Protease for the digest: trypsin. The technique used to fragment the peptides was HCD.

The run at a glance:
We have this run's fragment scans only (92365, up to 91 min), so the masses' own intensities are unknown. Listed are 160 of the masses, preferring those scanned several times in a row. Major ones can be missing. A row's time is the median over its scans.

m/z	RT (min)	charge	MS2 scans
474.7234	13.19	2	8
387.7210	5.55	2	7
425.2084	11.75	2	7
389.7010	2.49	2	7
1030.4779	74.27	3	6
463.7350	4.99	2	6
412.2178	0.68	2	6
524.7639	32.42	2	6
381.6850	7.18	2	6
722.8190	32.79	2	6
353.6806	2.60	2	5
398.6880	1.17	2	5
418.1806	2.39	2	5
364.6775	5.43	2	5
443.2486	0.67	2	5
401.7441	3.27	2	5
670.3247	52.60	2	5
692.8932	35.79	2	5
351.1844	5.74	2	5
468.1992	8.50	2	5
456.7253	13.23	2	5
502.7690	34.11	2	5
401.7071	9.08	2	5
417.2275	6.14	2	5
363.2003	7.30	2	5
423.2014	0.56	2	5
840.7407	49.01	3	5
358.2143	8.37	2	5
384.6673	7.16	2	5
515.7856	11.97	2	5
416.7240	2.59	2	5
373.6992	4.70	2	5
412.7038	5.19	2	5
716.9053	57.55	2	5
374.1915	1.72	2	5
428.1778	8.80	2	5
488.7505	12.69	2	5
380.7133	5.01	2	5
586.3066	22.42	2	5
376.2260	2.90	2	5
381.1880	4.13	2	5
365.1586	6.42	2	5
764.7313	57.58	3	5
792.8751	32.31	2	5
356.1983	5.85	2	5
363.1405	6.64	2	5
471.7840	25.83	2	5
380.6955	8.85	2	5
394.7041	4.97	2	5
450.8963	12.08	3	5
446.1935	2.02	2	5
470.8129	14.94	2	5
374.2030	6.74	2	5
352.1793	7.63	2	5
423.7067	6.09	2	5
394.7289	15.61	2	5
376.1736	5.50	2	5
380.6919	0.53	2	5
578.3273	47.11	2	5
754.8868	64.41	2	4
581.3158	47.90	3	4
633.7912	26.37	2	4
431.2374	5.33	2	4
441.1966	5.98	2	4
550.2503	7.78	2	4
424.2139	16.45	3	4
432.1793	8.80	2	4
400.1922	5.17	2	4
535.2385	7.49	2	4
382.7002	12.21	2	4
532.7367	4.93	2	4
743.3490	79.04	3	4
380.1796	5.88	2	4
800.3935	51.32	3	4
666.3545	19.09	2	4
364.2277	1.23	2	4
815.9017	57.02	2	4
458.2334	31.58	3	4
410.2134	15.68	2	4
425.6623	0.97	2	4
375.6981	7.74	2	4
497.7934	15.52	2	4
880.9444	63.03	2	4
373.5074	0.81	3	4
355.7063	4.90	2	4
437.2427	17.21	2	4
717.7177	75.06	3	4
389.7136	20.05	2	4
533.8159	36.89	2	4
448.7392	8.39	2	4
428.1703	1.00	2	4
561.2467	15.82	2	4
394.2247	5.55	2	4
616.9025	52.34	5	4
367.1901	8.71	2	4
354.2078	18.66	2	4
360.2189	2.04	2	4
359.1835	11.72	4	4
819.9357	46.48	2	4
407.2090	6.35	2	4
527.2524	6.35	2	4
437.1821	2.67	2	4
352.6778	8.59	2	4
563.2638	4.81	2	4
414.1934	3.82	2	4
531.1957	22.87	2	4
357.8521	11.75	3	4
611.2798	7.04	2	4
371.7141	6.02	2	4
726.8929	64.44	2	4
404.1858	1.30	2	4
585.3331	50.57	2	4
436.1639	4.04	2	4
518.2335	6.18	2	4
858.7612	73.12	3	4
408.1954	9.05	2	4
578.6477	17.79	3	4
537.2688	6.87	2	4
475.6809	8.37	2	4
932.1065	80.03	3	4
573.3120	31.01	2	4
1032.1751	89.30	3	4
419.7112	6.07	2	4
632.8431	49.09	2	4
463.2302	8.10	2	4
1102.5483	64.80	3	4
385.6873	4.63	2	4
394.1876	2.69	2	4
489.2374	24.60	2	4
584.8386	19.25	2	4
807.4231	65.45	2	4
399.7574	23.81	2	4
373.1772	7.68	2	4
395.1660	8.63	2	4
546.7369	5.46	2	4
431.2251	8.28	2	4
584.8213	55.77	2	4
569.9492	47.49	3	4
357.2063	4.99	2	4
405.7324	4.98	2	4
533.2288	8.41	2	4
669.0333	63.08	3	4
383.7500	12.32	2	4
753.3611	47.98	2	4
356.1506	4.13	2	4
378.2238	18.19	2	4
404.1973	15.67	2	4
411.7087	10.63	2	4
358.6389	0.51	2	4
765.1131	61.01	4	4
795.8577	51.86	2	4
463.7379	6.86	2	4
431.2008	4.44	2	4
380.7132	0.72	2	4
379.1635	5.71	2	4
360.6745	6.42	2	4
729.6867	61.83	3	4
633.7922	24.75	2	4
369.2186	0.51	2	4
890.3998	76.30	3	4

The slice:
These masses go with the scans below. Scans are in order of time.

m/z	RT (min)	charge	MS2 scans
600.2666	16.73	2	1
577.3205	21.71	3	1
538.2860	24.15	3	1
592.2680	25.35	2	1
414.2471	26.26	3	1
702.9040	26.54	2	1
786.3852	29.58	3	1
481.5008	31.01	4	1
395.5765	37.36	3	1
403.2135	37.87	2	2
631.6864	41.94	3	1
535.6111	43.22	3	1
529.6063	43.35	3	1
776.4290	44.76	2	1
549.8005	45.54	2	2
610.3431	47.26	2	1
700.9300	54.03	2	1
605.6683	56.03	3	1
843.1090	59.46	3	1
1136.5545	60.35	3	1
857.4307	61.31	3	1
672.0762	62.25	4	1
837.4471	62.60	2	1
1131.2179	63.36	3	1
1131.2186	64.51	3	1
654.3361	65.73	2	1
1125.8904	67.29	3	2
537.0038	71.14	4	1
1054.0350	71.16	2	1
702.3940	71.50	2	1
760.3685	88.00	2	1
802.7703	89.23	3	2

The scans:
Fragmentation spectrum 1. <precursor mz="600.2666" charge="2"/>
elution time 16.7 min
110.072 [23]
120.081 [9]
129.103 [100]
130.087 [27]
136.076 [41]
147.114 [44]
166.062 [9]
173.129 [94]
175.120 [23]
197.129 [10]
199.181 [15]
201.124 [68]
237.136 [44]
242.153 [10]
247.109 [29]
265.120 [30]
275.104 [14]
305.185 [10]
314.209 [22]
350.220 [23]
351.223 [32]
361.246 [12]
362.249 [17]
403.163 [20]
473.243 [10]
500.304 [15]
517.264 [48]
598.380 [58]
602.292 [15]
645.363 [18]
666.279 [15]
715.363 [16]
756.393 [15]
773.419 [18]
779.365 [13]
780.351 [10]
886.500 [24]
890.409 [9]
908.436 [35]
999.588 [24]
Identified fragments:
129.10  y1-H2O+
130.09  y1-NH3+
136.08  imm(Y)
147.11  y1+
265.12  a2+
275.10  b2-H2O+
403.16  b3-H2O+
666.28  y5+
715.36  y6-CH4SO+
779.37  y6+
890.41  y7-NH3+
Best candidate: EYQIEENM(ox)K
Confidence: 90%
Alternatives: none

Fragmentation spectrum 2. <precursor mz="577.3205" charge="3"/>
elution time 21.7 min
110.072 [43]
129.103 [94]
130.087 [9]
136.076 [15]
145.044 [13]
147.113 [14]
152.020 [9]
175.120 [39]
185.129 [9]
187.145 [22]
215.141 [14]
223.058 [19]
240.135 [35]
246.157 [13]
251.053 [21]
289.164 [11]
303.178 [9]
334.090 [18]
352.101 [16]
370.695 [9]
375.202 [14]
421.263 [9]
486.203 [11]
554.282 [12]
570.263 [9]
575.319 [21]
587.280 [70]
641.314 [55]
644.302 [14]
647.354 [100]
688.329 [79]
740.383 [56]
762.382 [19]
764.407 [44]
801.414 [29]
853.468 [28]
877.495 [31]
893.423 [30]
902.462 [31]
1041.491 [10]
Identified fragments:
110.07  imm(H)
175.12  y1+
185.13  b2+
246.16  y2+
303.18  y3+
370.70  y7++
554.28  y5+
641.31  y6+
740.38  y7+
764.41  b9+
853.47  y8+
877.50  b10+
Best candidate: LAVHSGAAGIIVSNHGAR
Confidence: 99%
Alternatives: none

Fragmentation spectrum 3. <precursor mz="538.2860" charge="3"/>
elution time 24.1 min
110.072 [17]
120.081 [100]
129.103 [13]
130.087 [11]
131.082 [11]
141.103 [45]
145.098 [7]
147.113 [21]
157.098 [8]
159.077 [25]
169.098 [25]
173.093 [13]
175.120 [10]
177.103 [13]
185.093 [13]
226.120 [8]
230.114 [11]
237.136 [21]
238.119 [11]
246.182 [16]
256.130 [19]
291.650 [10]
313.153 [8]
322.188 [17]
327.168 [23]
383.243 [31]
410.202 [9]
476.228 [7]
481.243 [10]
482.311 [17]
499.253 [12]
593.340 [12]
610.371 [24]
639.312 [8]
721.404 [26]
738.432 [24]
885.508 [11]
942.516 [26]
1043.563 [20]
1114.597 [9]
Identified fragments:
110.07  imm(H)
120.08  imm(F)
129.10  y1-H2O+
130.09  y1-NH3+
131.08  SA-CO internal
141.10  a2+
145.10  AT-CO internal
147.11  y1+
157.10  PS-CO internal
159.08  SA internal
169.10  b2+
173.09  AT internal
185.09  PS internal
230.11  SAA internal
237.14  VH internal
238.12  b3-H2O+
246.18  y2+
256.13  b3+
327.17  b4+
383.24  y3+
481.24  b6-H2O+
482.31  y4+
499.25  b6+
593.34  y5-NH3+
610.37  y5+
721.40  y6-NH3+
738.43  y6+
885.51  y7+
942.52  y8+
1043.56  y9+
1114.60  y10+
Best candidate: APSAATATGFQQVHVK
Confidence: 99%
Alternatives: none

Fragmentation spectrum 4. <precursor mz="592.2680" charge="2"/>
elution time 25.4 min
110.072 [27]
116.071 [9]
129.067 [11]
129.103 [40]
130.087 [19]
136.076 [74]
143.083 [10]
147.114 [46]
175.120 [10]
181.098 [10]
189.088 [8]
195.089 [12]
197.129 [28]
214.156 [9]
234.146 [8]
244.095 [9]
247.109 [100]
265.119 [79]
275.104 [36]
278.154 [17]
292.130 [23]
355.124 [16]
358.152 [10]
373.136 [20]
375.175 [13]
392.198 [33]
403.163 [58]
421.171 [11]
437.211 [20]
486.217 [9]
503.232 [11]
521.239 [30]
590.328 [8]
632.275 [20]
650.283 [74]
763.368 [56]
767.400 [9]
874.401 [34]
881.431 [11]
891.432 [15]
Relative to scan 1, this peptide measures about 16.00 Da lighter. Recurring here: scan 1's y1+. Moved by the same mass: scan 1's y5+ to 650.28, y6+ to 763.37.
Identified fragments:
129.10  y1-H2O+
130.09  y1-NH3+
136.08  imm(Y)
147.11  y1+
244.10  EN internal
265.12  a2+
275.10  b2-H2O+
278.15  y2+
292.13  YQ internal
355.12  EEN-H2O internal
373.14  EEN internal
375.18  y3-NH3+
392.20  y3+
403.16  b3-H2O+
421.17  b3+
437.21  y7-H2O++
503.23  y4-H2O+
521.24  y4+
632.28  y5-H2O+
650.28  y5+
763.37  y6+
874.40  y7-NH3+
891.43  y7+
Best candidate: EYQIEENMK
Confidence: 99%
Alternatives: none

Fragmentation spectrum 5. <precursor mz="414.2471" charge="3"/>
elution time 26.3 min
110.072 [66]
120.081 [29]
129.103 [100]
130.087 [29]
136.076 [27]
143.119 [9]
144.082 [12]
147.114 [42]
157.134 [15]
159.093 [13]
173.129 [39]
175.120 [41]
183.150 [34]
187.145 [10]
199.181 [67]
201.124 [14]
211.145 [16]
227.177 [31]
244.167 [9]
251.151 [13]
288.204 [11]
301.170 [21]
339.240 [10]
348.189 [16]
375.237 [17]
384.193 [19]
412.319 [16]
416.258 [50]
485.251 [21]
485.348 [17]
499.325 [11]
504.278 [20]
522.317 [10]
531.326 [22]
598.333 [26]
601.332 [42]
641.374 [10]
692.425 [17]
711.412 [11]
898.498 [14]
Identified fragments:
175.12  y1+
187.15  a2+
288.20  y2+
301.17  y5++
375.24  y3+
504.28  y4+
601.33  y5+
898.50  y8+
Best candidate: ITKPSIPESIR
Confidence: 99%
Alternatives: none

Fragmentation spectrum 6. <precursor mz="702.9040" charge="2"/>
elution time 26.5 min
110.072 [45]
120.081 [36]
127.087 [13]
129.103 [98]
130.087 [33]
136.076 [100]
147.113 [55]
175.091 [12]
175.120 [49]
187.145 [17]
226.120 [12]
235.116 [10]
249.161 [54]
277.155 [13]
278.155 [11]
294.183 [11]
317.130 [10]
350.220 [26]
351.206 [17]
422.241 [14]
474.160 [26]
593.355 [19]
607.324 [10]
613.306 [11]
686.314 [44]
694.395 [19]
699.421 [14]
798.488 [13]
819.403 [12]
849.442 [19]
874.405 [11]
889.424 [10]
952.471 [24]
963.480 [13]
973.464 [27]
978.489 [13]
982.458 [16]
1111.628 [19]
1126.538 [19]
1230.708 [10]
Identified fragments:
120.08  imm(F)
129.10  y1-H2O+
130.09  y1-NH3+
147.11  y1+
277.16  y2-NH3+
294.18  y2+
351.21  y3+
422.24  y4+
607.32  y6+
694.40  precursor-NH3++
699.42  b7+
798.49  b8+
1111.63  b12+
Best candidate: RVTTLAGVGQAGFK
Confidence: 90%
Alternatives: none

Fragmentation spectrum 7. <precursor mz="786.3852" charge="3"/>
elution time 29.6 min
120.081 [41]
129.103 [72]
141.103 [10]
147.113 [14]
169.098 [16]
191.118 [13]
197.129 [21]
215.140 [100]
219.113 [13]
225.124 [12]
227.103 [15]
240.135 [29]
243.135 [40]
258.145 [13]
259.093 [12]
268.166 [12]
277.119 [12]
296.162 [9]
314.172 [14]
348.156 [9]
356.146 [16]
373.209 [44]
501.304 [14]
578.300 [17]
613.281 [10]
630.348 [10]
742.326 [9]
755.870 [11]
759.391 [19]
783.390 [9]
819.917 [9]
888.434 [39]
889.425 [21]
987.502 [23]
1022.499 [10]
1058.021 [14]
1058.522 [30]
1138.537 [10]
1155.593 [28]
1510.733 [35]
Identified fragments:
120.08  imm(F)
129.10  y1-H2O+
141.10  PA-CO internal
147.11  y1+
169.10  PA internal
191.12  AF-CO internal
215.14  a2+
219.11  AF internal
225.12  b2-H2O+
227.10  PE internal
243.14  b2+
258.15  y2-H2O+
259.09  EE internal
268.17  PAV internal
277.12  FE internal
296.16  b3-H2O+
314.17  b3+
348.16  AFE internal
356.15  PEE internal
373.21  y3+
501.30  y4+
578.30  y10++
630.35  y5+
755.87  y13++
759.39  y6+
819.92  y14++
888.43  y7+
987.50  y8+
1022.50  y17++
1058.02  y18++
1058.52  y18++ isotope
1155.59  y10+
1510.73  y13+
Best candidate: ELAFEEKPEEPAVEEEKPEK
Confidence: 99%
Alternatives: none

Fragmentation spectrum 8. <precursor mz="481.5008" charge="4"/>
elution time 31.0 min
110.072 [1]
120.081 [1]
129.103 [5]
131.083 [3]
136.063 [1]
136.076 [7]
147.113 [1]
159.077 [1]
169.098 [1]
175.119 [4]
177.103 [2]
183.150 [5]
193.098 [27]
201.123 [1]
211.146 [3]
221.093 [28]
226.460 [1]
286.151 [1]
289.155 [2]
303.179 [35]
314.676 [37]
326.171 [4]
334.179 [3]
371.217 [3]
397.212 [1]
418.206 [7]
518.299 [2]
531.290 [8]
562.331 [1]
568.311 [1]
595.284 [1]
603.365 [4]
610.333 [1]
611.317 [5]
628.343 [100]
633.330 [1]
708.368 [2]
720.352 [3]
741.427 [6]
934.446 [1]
Identified fragments:
110.07  imm(H)
129.10  y1-H2O+
131.08  a2+
147.11  y1+
159.08  b2+
518.30  y5+
595.28  b6+
633.33  y6+
708.37  b7+
720.35  y7+
934.45  y9+
Best candidate: SAEAHVLPALDVSDADGKK
Confidence: 90%
Alternatives: none

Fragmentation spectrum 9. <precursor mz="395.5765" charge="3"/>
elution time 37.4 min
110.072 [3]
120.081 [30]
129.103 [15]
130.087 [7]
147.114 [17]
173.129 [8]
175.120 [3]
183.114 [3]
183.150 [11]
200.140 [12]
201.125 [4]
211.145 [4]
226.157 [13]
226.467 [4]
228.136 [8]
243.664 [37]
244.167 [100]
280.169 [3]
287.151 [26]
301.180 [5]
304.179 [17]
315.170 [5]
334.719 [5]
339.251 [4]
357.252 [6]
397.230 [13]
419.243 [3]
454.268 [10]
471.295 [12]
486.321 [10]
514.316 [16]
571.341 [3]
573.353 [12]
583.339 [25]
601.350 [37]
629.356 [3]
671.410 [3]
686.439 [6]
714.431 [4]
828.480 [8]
Identified fragments:
120.08  imm(F)
129.10  y1-H2O+
130.09  y1-NH3+
147.11  y1+
173.13  LS-CO internal
183.11  LS-H2O internal
183.15  PL-CO internal
200.14  LN-CO internal
201.13  LS internal
211.15  PL internal
226.16  y2-H2O+
228.14  LN internal
244.17  y2+
287.15  b2-NH3+
301.18  b5++
304.18  b2+
315.17  SLN internal
357.25  y3+
454.27  y4-NH3+
471.30  y4+
486.32  a4+
514.32  b4+
573.35  a5+
583.34  b5-H2O+
601.35  b5+
671.41  y6+
686.44  a6+
714.43  b6+
828.48  b7+
Best candidate: FRPLSLNIPK
Confidence: 99%
Alternatives: none

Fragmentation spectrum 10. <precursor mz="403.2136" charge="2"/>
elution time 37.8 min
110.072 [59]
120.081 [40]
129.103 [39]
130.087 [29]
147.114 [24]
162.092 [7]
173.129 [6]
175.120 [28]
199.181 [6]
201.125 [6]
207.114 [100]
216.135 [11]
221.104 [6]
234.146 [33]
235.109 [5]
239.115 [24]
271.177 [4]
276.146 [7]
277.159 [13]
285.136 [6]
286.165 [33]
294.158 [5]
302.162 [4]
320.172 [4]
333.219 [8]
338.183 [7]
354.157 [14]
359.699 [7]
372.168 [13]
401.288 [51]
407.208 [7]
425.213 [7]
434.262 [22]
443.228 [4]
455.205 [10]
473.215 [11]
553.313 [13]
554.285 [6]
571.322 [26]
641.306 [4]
Identified fragments:
110.07  imm(H)
120.08  imm(F)
129.10  y1-H2O+
130.09  y1-NH3+
147.11  y1+
173.13  TV-CO internal
201.13  TV internal
207.11  a2+
216.14  y2-H2O+
221.10  HT-H2O internal
234.15  y2+
235.11  b2+
239.12  HT internal
277.16  y5-H2O++
285.14  FH internal
286.17  y5++
320.17  HTV-H2O internal
338.18  HTV internal
354.16  b3-H2O+
359.70  y6++
372.17  b3+
425.21  HTVS internal
434.26  y4+
455.21  b4-H2O+
473.22  b4+
553.31  y5-H2O+
571.32  y5+
641.31  b6-H2O+
Best candidate: SFHTVSK
Confidence: 99%
Alternatives: none

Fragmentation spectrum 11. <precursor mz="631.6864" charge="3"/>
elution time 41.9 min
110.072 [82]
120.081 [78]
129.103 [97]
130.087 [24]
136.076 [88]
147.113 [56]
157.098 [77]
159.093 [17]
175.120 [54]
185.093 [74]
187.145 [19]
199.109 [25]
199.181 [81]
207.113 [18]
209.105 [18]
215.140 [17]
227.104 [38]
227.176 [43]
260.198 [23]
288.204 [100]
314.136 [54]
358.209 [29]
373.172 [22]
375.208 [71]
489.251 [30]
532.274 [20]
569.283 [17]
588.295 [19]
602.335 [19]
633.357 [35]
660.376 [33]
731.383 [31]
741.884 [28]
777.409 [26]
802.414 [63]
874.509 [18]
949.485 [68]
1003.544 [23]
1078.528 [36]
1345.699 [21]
Identified fragments:
110.07  imm(H)
175.12  y1+
199.18  a2+
227.18  b2+
288.20  y2+
373.17  KED internal
532.27  y4+
660.38  y5+
741.88  y12++
777.41  y13++
874.51  y7+
1003.54  y8+
1345.70  y11+
Best candidate: LILAHNDIETLKEDLR
Confidence: 99%
Alternatives: none
Further peaks fit a co-eluting peptide: SPEFAEINPMK/2 at m/z 631.81, with y1+ 147.11, b2+ 185.09, b3+ 314.14, y3+ 375.21, y4+ 489.25, y5+ 602.34, y6+ 731.38, y7+ 802.41, y8+ 949.49, y9+ 1078.53

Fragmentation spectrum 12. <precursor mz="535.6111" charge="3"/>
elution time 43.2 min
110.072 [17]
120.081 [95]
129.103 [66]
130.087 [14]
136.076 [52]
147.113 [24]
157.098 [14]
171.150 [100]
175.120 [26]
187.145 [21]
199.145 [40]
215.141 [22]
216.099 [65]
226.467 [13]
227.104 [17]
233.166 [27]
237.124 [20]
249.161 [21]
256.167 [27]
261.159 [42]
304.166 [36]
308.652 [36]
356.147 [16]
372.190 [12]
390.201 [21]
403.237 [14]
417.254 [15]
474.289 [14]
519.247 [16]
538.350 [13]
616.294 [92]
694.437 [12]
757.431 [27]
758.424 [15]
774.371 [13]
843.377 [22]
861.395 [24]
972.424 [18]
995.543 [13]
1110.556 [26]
Identified fragments:
120.08  imm(F)
129.10  y1-H2O+
130.09  y1-NH3+
147.11  y1+
157.10  VG internal
171.15  a2+
199.15  b2+
227.10  PE internal
256.17  b3+
261.16  y2+
304.17  GVF internal
308.65  y5++
356.15  PEE internal
372.19  y3-H2O+
390.20  y3+
403.24  VGVF internal
417.25  GVFL internal
519.25  y4+
616.29  y5+
774.37  y7+
843.38  y8-H2O+
861.40  y8+
972.42  y9-H2O+
Best candidate: VVGVFLESGTPEENK
Confidence: 99%
Alternatives: none

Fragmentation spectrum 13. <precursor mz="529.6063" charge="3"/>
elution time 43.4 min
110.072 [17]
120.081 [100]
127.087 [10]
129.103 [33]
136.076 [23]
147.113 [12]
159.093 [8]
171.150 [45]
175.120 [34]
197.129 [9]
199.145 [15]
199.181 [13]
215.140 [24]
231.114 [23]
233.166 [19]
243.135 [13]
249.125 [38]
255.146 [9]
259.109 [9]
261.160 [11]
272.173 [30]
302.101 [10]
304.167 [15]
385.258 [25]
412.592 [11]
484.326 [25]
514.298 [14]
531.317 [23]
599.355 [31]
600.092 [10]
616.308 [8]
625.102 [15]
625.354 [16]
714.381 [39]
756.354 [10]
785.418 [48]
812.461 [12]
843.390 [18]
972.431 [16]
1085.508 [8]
Compared with scan 12, the neutral mass is about 18.01 Da lighter. Recurring here: that scan's b2+, y1+ and y2+. Shifted by that mass: that scan's y7+ to 756.35, y8+ to 843.39.
Identified fragments:
120.08  imm(F)
129.10  y1-H2O+
147.11  y1+
171.15  a2+
199.15  b2+
261.16  y2+
304.17  GVF internal
756.35  y7+
843.39  y8+
972.43  y9+
1085.51  y10+
Best candidate: VVGVFLESGT(-h2o)PEENK
Confidence: 55%
Alternatives: VVGVFLES(-h2o)GTPEENK - 10%

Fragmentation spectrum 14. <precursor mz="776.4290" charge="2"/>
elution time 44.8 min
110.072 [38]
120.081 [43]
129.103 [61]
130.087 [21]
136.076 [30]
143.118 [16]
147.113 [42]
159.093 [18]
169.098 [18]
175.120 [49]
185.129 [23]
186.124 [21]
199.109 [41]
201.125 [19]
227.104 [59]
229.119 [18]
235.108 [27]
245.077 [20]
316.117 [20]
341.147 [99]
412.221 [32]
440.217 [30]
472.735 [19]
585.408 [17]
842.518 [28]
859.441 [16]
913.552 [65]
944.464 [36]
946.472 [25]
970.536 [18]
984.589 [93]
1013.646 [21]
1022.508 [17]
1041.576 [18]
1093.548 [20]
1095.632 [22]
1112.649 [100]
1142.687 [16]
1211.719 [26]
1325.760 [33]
Identified fragments:
175.12  y1+
185.13  AL internal
199.11  a2+
227.10  b2+
341.15  b3+
412.22  a4+
440.22  b4+
585.41  y5+
842.52  y7+
913.55  y8+
984.59  y9+
1095.63  y10-NH3+
1112.65  y10+
1211.72  y11+
1325.76  y12+
Best candidate: PENVQAAQEALLIR
Confidence: 99%
Alternatives: none

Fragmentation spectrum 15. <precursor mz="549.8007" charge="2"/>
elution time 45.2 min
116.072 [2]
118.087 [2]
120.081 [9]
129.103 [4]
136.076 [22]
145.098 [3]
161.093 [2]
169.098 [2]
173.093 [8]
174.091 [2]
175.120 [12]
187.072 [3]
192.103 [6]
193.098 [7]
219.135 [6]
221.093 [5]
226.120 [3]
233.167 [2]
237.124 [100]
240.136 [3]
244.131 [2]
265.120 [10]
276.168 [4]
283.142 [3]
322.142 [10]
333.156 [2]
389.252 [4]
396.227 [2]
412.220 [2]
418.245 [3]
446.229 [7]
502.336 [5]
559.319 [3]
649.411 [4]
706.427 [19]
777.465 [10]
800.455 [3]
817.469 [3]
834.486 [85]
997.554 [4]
Identified fragments:
120.08  imm(F)
175.12  y1+
276.17  y2+
389.25  y3+
502.34  y4+
649.41  y5+
706.43  y6+
997.55  y9+
Best candidate: TFGSGFLLTR
Confidence: 99%
Alternatives: none

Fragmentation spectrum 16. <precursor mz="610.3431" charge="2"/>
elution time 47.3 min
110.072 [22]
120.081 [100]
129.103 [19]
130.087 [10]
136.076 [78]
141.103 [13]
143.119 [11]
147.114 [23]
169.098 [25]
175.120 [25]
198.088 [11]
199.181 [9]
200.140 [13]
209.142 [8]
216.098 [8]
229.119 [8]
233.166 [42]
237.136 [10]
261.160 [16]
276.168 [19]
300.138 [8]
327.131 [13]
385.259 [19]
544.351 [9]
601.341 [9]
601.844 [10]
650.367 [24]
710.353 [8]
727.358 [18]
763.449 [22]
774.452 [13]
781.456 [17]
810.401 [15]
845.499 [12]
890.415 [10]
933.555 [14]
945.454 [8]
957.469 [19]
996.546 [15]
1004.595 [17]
Identified fragments:
120.08  imm(F)
175.12  y1+
198.09  b2-H2O+
216.10  b2+
327.13  b4-NH3+
601.34  precursor-H2O++
601.84  precursor-H2O++ isotope
650.37  y5+
763.45  y6+
933.56  y8+
1004.60  y9+
Best candidate: QSAGLIFNTLR
Confidence: 99%
Alternatives: none
Further peaks fit a co-eluting peptide: HVGVGGYGYPAMVALNVK/3 at m/z 611.32, with y1+ 147.11, b2+ 237.14, y5+ 544.35, b8+ 727.36, y7+ 774.45, y8+ 845.50, b9+ 890.42

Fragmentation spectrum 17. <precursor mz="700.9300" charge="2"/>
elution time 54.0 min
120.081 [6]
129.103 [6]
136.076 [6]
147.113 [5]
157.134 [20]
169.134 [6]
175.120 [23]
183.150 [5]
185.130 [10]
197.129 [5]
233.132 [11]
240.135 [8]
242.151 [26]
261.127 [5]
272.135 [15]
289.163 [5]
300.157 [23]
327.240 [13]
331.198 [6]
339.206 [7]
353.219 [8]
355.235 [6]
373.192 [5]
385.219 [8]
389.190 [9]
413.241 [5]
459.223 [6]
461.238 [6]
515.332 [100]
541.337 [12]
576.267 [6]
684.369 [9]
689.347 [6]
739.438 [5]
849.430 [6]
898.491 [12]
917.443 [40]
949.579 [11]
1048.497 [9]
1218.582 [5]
Identified fragments:
129.10  y1-H2O+
147.11  y1+
169.13  a2+
197.13  b2+
339.21  b4+
541.34  y5+
739.44  y7+
949.58  y9+
Best candidate: VPAALPLPTPPVTK
Confidence: 90%
Alternatives: none

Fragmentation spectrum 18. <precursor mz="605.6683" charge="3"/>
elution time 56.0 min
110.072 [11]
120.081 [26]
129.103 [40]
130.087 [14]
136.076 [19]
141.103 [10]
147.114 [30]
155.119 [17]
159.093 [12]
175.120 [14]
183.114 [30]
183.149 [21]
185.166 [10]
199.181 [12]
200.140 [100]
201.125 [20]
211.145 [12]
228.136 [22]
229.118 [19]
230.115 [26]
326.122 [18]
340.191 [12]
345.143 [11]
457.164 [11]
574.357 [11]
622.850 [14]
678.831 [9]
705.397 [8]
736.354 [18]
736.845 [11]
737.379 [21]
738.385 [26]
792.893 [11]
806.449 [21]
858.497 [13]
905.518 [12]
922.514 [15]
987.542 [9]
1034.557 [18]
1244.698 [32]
Identified fragments:
129.10  y1-H2O+
130.09  y1-NH3+
147.11  y1+
201.13  a2+
229.12  b2+
345.14  DTQ internal
574.36  y5+
622.85  y11++
705.40  y6+
806.45  y7+
905.52  y8+
1034.56  y9+
1244.70  y11+
Best candidate: IDTQLPIEVTMGELKK
Confidence: 99%
Alternatives: none

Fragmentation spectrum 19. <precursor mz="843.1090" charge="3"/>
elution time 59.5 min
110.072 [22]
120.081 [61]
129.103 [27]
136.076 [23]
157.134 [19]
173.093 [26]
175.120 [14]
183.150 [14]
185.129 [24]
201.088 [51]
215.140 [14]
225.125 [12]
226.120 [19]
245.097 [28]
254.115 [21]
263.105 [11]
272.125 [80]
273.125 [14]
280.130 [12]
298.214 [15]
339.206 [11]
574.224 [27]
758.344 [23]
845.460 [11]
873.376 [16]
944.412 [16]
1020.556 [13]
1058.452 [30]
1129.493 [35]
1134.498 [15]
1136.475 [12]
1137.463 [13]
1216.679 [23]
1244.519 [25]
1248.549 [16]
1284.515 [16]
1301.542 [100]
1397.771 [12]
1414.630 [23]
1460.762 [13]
Identified fragments:
120.08  imm(F)
129.10  y1-H2O+
157.13  a2+
185.13  b2+
298.21  b3+
1020.56  y10+
1216.68  y12+
1460.76  y14+
Best candidate: LALALGDENAVPM(ox)PVAAAANEAFKK
Confidence: 60%
Alternatives: none

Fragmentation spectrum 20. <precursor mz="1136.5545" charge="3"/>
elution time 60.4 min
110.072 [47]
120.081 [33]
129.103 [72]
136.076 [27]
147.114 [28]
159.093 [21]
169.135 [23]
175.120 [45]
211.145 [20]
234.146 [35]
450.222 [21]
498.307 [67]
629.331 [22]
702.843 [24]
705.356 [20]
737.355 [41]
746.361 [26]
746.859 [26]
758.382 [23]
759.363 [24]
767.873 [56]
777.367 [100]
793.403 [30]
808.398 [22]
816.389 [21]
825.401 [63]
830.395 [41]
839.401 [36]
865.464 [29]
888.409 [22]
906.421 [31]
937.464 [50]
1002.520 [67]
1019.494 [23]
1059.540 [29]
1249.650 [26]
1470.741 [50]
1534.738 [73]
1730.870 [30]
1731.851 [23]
Identified fragments:
110.07  imm(H)
120.08  imm(F)
129.10  y1-H2O+
136.08  imm(Y)
147.11  y1+
159.09  imm(W)
234.15  y2+
450.22  y4+
498.31  b4+
629.33  b11++
702.84  b12++
737.36  b13-H2O++
746.36  b13++
746.86  b13++ isotope
759.36  y7-H2O+
767.87  y14++
777.37  y7+
808.40  y15-H2O++
830.40  b14-H2O++
839.40  b14++
865.46  b7+
888.41  y8-H2O+
937.46  b16++
1002.52  b8+
1019.49  y9+
1059.54  b9+
1470.74  y14-CH4SO+
1534.74  y14+
1730.87  y16+
Best candidate: RLIDYGFHGPTM(ox)SWPVPGTLM(ox)IEPTESESK
Confidence: 90%
Alternatives: none

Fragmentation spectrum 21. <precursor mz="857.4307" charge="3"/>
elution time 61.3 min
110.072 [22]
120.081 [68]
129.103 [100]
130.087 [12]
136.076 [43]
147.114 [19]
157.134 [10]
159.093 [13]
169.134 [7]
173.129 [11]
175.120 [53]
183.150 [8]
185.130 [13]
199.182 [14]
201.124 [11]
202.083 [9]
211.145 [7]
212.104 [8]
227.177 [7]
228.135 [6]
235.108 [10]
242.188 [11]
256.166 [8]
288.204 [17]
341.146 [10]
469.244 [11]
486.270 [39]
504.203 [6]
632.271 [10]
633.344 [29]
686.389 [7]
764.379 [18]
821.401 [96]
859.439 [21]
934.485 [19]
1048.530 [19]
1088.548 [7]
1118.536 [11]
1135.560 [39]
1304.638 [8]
Identified fragments:
120.08  imm(F)
136.08  imm(Y)
173.13  SI-CO internal
175.12  y1+
201.12  SI internal
202.08  SN internal
212.10  PN internal
228.14  NL internal
235.11  FS internal
242.19  b2+
341.15  PNE internal
469.24  y4-NH3+
486.27  y4+
632.27  PNEYQ internal
633.34  y5+
764.38  y6+
821.40  y7+
934.49  y8+
1048.53  y9+
1088.55  b10+
1118.54  y10-NH3+
1135.56  y10+
1304.64  b12-H2O+
Best candidate: LKPNEYQGGTFSISNLGMFPVDR
Confidence: 90%
Alternatives: none

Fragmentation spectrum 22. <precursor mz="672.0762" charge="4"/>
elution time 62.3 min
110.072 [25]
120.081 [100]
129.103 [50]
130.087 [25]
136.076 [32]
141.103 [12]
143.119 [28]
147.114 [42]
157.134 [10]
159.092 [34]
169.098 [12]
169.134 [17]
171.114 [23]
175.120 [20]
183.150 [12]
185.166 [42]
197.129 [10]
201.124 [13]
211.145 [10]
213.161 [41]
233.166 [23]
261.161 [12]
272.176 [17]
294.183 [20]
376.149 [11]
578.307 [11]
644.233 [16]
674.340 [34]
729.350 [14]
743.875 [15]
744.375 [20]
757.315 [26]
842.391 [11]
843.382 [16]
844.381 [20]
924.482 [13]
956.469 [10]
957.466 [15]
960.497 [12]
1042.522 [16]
Identified fragments:
110.07  imm(H)
120.08  imm(F)
129.10  y1-H2O+
130.09  y1-NH3+
136.08  imm(Y)
147.11  y1+
159.09  imm(W)
376.15  PYD internal
578.31  y10++
644.23  b5+
757.32  b6+
1042.52  y9+
Best candidate: FDEHDIPYDVLWLDIEHTDGKK
Confidence: 60%
Alternatives: none

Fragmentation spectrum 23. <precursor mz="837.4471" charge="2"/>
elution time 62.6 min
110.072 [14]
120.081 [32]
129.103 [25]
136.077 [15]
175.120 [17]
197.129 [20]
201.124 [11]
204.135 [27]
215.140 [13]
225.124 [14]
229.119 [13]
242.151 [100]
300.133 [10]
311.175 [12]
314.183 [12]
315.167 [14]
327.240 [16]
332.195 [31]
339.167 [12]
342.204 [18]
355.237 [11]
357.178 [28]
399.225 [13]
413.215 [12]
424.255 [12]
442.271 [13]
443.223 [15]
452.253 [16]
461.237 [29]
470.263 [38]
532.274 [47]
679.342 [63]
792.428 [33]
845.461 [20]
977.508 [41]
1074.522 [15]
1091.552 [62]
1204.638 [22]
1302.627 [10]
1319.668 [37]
Identified fragments:
120.08  imm(F)
129.10  y1-H2O+
201.12  LD-CO internal
204.14  y2+
229.12  LD internal
242.15  b3+
300.13  NGQ internal
314.18  y3-H2O+
315.17  y3-NH3+
327.24  a4+
332.20  y3+
342.20  LLD internal
355.24  b4+
399.23  GLLD internal
413.22  INGQ internal
442.27  a5+
443.22  y4-H2O+
452.25  b5-H2O+
461.24  y4+
470.26  b5+
532.27  y5+
679.34  y6+
792.43  y7+
977.51  y9+
1074.52  y10-NH3+
1091.55  y10+
1204.64  y11+
1302.63  y12-NH3+
1319.67  y12+
Best candidate: AGLLDINGQIFAEQGK
Confidence: 99%
Alternatives: none

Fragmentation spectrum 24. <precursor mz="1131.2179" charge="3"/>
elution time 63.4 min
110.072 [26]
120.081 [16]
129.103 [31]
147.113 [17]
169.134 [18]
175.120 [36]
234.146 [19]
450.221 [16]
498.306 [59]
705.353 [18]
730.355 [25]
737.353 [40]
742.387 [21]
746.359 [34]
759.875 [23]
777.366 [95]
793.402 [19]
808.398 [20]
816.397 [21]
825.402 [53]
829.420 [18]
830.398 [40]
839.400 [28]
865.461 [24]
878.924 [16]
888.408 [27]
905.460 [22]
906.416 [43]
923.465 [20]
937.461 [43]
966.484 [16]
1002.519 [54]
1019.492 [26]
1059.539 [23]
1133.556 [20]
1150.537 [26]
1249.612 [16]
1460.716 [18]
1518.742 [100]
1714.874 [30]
Against scan 20, this peptide measures about 16.01 Da lighter. Recurring here: scan 20's b13++, b14++, b16++, y1+, y2+, y4+, y7+ and y9+. Shifted by that mass, divided by the ion's charge: scan 20's y14+ to 1518.74, y14++ to 759.88, y16+ to 1714.87.
Identified fragments:
110.07  imm(H)
120.08  imm(F)
129.10  y1-H2O+
147.11  y1+
234.15  y2+
450.22  y4+
498.31  b4+
737.35  b13-H2O++
746.36  b13++
759.88  y14++
777.37  y7+
830.40  b14-H2O++
839.40  b14++
865.46  b7+
878.92  b15-H2O++
906.42  y8+
937.46  b16++
1002.52  b8+
1019.49  y9+
1059.54  b9+
1150.54  y10+
1518.74  y14+
1714.87  y16+
Best candidate: RLIDYGFHGPTM(ox)SWPVPGTLMIEPTESESK
Confidence: 90%
Alternatives: none

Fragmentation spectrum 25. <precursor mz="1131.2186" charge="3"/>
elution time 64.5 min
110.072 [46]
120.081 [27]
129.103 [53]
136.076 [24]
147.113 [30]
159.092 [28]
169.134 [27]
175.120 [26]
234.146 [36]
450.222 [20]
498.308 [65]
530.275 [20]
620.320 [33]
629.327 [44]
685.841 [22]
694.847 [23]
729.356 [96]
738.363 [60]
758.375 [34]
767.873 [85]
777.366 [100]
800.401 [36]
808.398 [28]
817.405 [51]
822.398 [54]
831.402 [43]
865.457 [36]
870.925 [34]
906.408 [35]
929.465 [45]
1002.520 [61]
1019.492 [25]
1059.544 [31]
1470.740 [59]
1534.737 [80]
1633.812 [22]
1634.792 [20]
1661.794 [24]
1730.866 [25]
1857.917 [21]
The same precursor as scan 24. A modification may sit on another residue here, which would move the fragments between the two sites. The peaks in common include that scan's b8+, b9+, y1+, y2+, y4+, y7+, y8+ and y9+.
Identified fragments:
110.07  imm(H)
120.08  imm(F)
129.10  y1-H2O+
136.08  imm(Y)
147.11  y1+
159.09  imm(W)
234.15  y2+
450.22  y4+
498.31  b4+
530.28  b9++
620.32  b11-H2O++
629.33  b11++
685.84  b12-H2O++
694.85  b12++
729.36  b13-H2O++
738.36  b13++
767.87  y14++
777.37  y7+
808.40  y15-H2O++
817.41  y15++
822.40  b14-H2O++
831.40  b14++
865.46  b7+
870.93  b15-H2O++
906.41  y8+
929.47  b16++
1002.52  b8+
1019.49  y9+
1059.54  b9+
1470.74  y14-CH4SO+
1534.74  y14+
1633.81  y15+
1661.79  b14+
1730.87  y16+
1857.92  b16+
Best candidate: RLIDYGFHGPTMSWPVPGTLM(ox)IEPTESESK
Confidence: 99%
Alternatives: none

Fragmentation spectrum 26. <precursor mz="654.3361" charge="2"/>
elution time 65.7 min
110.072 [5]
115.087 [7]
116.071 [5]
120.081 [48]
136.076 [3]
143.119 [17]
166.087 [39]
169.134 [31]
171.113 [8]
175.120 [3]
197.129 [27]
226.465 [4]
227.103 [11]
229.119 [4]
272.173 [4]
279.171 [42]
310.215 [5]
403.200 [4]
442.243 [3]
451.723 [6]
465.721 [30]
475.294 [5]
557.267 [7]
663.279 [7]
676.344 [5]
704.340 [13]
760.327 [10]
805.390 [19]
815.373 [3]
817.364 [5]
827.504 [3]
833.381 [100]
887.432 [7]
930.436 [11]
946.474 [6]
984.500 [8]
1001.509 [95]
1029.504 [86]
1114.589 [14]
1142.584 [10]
Identified fragments:
120.08  imm(F)
143.12  a2+
166.09  y1+
169.13  PV-CO internal
171.11  b2+
197.13  PV internal
227.10  EP internal
229.12  ID internal
279.17  y2+
310.22  PVL internal
442.24  b4+
465.72  b8++
475.29  y4+
557.27  b5+
676.34  a6+
704.34  b6+
805.39  a7+
815.37  b7-H2O+
833.38  b7+
930.44  b8+
1001.51  a9+
1029.50  b9+
1114.59  a10+
1142.58  b10+
Best candidate: GIDRDFEPVLF
Confidence: 99%
Alternatives: none

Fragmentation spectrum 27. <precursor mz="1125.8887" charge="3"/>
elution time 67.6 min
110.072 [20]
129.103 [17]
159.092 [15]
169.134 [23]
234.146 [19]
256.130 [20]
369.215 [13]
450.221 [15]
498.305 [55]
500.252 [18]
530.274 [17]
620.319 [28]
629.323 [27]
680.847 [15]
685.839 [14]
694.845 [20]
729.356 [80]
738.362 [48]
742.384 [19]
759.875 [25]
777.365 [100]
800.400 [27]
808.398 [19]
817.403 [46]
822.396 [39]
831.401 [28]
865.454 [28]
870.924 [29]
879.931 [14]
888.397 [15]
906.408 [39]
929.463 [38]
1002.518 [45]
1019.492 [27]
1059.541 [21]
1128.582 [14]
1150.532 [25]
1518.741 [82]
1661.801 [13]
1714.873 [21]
Relative to scan 24, this peptide measures about 15.99 Da lighter. Recurring here: scan 24's y4+, y7+, y8+, y9+, y10+, y14+, y14++ and y16+. Shifted by that mass, divided by the ion's charge: scan 24's b13++ to 738.36, b14++ to 831.40, b16++ to 929.46.
Identified fragments:
110.07  imm(H)
129.10  y1-H2O+
159.09  imm(W)
234.15  y2+
256.13  GPT internal
369.22  PGTL internal
450.22  y4+
498.31  b4+
500.25  PGTLM internal
530.27  b9++
620.32  b11-H2O++
629.32  b11++
685.84  b12-H2O++
694.85  b12++
729.36  b13-H2O++
738.36  b13++
759.88  y14++
777.37  y7+
800.40  y15-H2O++
822.40  b14-H2O++
831.40  b14++
865.45  b7+
870.92  b15-H2O++
879.93  b15++
888.40  y8-H2O+
906.41  y8+
929.46  b16++
1002.52  b8+
1019.49  y9+
1059.54  b9+
1150.53  y10+
1518.74  y14+
1661.80  b14+
1714.87  y16+
Best candidate: RLIDYGFHGPTMSWPVPGTLMIEPTESESK
Confidence: 99%
Alternatives: none

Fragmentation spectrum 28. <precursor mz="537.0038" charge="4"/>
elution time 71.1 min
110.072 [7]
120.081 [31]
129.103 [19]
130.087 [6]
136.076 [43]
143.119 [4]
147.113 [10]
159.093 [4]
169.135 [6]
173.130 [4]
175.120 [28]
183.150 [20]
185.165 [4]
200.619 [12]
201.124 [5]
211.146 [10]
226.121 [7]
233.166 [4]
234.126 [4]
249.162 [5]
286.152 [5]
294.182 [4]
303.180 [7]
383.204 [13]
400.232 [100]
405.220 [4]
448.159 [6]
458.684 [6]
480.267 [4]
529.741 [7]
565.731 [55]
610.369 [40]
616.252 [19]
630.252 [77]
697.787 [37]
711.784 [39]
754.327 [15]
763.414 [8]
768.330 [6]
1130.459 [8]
Identified fragments:
136.08  imm(Y)
175.12  y1+
200.62  y3++
201.12  y3++ isotope
249.16  a2+
286.15  y2-NH3+
303.18  y2+
383.20  y3-NH3+
400.23  y3+
405.22  b3+
610.37  y5+
1130.46  b9+
Best candidate: IYQLMDNVDEYIPIPQR, carrying a calcium ion in place of two protons (+37.947 Da) at an undetermined site
Confidence: 40%
Alternatives: none

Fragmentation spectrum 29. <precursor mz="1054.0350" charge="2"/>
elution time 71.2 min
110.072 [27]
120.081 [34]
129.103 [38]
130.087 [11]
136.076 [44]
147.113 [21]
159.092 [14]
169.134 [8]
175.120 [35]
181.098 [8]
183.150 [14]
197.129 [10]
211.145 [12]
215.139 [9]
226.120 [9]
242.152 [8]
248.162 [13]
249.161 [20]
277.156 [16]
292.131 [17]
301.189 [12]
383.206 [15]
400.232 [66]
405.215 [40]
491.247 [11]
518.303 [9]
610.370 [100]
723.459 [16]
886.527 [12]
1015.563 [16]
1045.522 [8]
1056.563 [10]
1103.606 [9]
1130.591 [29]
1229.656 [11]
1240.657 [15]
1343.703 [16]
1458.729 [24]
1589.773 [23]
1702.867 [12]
Identified fragments:
136.08  imm(Y)
175.12  y1+
183.15  IP-CO internal
211.15  IP internal
226.12  PQ internal
242.15  QL internal
249.16  a2+
277.16  b2+
292.13  YQ internal
383.21  y3-NH3+
400.23  y3+
405.22  b3+
518.30  b4+
610.37  y5+
723.46  y6+
886.53  y7+
1015.56  y8+
1045.52  precursor-NH3++
1130.59  y9+
1229.66  y10+
1343.70  y11+
1458.73  y12+
1589.77  y13+
1702.87  y14+
Best candidate: IYQLMDNVDEYIPIPQR
Confidence: 99%
Alternatives: none

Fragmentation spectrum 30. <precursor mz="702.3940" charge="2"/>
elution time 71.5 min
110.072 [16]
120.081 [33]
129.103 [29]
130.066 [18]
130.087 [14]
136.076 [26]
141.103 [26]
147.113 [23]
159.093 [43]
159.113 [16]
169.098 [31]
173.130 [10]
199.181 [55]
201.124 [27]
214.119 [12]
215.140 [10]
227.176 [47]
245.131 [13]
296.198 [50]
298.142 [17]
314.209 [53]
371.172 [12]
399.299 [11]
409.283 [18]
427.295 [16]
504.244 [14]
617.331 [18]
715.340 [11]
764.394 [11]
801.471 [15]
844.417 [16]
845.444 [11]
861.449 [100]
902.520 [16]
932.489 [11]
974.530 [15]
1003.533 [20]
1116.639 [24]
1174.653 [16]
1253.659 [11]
Identified fragments:
129.10  y1-H2O+
130.09  y1-NH3+
147.11  y1+
159.09  imm(W)
371.17  b3-H2O+
801.47  y7+
902.52  y8+
1116.64  y10+
Best candidate: WTTLTGLIEELK
Confidence: 90%
Alternatives: none

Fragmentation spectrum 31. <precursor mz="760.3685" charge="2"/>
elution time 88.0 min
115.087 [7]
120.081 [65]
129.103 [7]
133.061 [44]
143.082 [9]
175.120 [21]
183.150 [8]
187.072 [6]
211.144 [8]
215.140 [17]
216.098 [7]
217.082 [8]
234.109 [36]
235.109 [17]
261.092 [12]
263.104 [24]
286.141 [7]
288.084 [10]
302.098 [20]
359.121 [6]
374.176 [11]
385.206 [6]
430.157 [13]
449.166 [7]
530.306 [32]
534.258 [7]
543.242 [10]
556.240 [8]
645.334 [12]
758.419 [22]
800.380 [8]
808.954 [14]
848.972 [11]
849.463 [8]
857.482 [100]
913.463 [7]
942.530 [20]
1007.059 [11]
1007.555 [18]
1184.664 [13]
Identified fragments:
115.09  a2+
133.06  y1+
143.08  b2+
216.10  y2-H2O+
217.08  y2-NH3+
234.11  y2+
286.14  GDI internal
288.08  DGD internal
359.12  ADGD internal
374.18  IME internal
385.21  GDIV internal
430.16  b5+
543.24  b6+
800.38  b9+
913.46  b10+
Best candidate: AADGDIVSAIMELTN
Confidence: 70%
Alternatives: AADGDIVSAIMEITN - 30%

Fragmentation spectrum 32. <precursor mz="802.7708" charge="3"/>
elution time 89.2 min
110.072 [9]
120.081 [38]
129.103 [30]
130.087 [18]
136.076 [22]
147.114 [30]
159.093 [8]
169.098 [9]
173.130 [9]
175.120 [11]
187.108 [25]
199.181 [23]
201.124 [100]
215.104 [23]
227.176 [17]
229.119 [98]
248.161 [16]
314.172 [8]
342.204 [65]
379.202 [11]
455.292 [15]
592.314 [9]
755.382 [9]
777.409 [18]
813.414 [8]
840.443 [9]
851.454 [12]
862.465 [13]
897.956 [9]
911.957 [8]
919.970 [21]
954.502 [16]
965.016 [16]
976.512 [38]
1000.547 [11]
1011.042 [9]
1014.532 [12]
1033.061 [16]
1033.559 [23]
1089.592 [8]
Identified fragments:
129.10  y1-H2O+
130.09  y1-NH3+
147.11  y1+
169.10  AP internal
187.11  DV-CO internal
199.18  IL-CO internal
201.12  a2+
215.10  DV internal
227.18  IL internal
229.12  b2+
248.16  y2+
342.20  b3+
379.20  y3+
455.29  b4+
592.31  y6+
777.41  y15++
862.47  y17++
919.97  y18++
976.51  y19++
1033.06  y20++
1033.56  y20++ isotope
1089.59  y21++
Best candidate: DILLLDVAPLTLGIETVGGVMTK with a potassium ion in place of a proton (+37.956 Da) (unlocalised)
Confidence: 40%
Alternatives: none

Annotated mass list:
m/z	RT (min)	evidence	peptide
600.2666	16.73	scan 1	EYQIEENM(ox)K
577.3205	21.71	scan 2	LAVHSGAAGIIVSNHGAR
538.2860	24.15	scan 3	APSAATATGFQQVHVK
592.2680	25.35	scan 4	EYQIEENMK
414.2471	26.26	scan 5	ITKPSIPESIR
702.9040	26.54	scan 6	RVTTLAGVGQAGFK
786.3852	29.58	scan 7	ELAFEEKPEEPAVEEEKPEK
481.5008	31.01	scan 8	SAEAHVLPALDVSDADGKK
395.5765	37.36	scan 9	FRPLSLNIPK
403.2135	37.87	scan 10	SFHTVSK
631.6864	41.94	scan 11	LILAHNDIETLKEDLR
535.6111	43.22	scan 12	VVGVFLESGTPEENK
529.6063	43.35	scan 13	VVGVFLESGT(-h2o)PEENK (uncertain)
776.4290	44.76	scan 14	PENVQAAQEALLIR
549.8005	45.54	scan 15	TFGSGFLLTR
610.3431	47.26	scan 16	QSAGLIFNTLR
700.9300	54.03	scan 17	VPAALPLPTPPVTK
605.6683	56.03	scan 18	IDTQLPIEVTMGELKK
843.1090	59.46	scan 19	LALALGDENAVPM(ox)PVAAAANEAFKK (uncertain)
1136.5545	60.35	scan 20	RLIDYGFHGPTM(ox)SWPVPGTLM(ox)IEPTESESK
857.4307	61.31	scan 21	LKPNEYQGGTFSISNLGMFPVDR
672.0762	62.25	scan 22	FDEHDIPYDVLWLDIEHTDGKK (uncertain)
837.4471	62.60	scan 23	AGLLDINGQIFAEQGK
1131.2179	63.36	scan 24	RLIDYGFHGPTM(ox)SWPVPGTLMIEPTESESK
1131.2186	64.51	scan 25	RLIDYGFHGPTMSWPVPGTLM(ox)IEPTESESK
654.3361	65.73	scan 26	GIDRDFEPVLF
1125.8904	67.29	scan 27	RLIDYGFHGPTMSWPVPGTLMIEPTESESK
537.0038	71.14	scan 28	IYQLMDNVDEYIPIPQR and a calcium ion in place of two protons (+37.947 Da), position not fixed by the fragments (only a guess)
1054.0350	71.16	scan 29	IYQLMDNVDEYIPIPQR
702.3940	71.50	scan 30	WTTLTGLIEELK
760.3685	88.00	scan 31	AADGDIVSAIMELTN (I or L uncertain)
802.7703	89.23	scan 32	DILLLDVAPLTLGIETVGGVMTK, carrying a potassium ion in place of a proton (+37.956 Da) at an undetermined site (only a guess)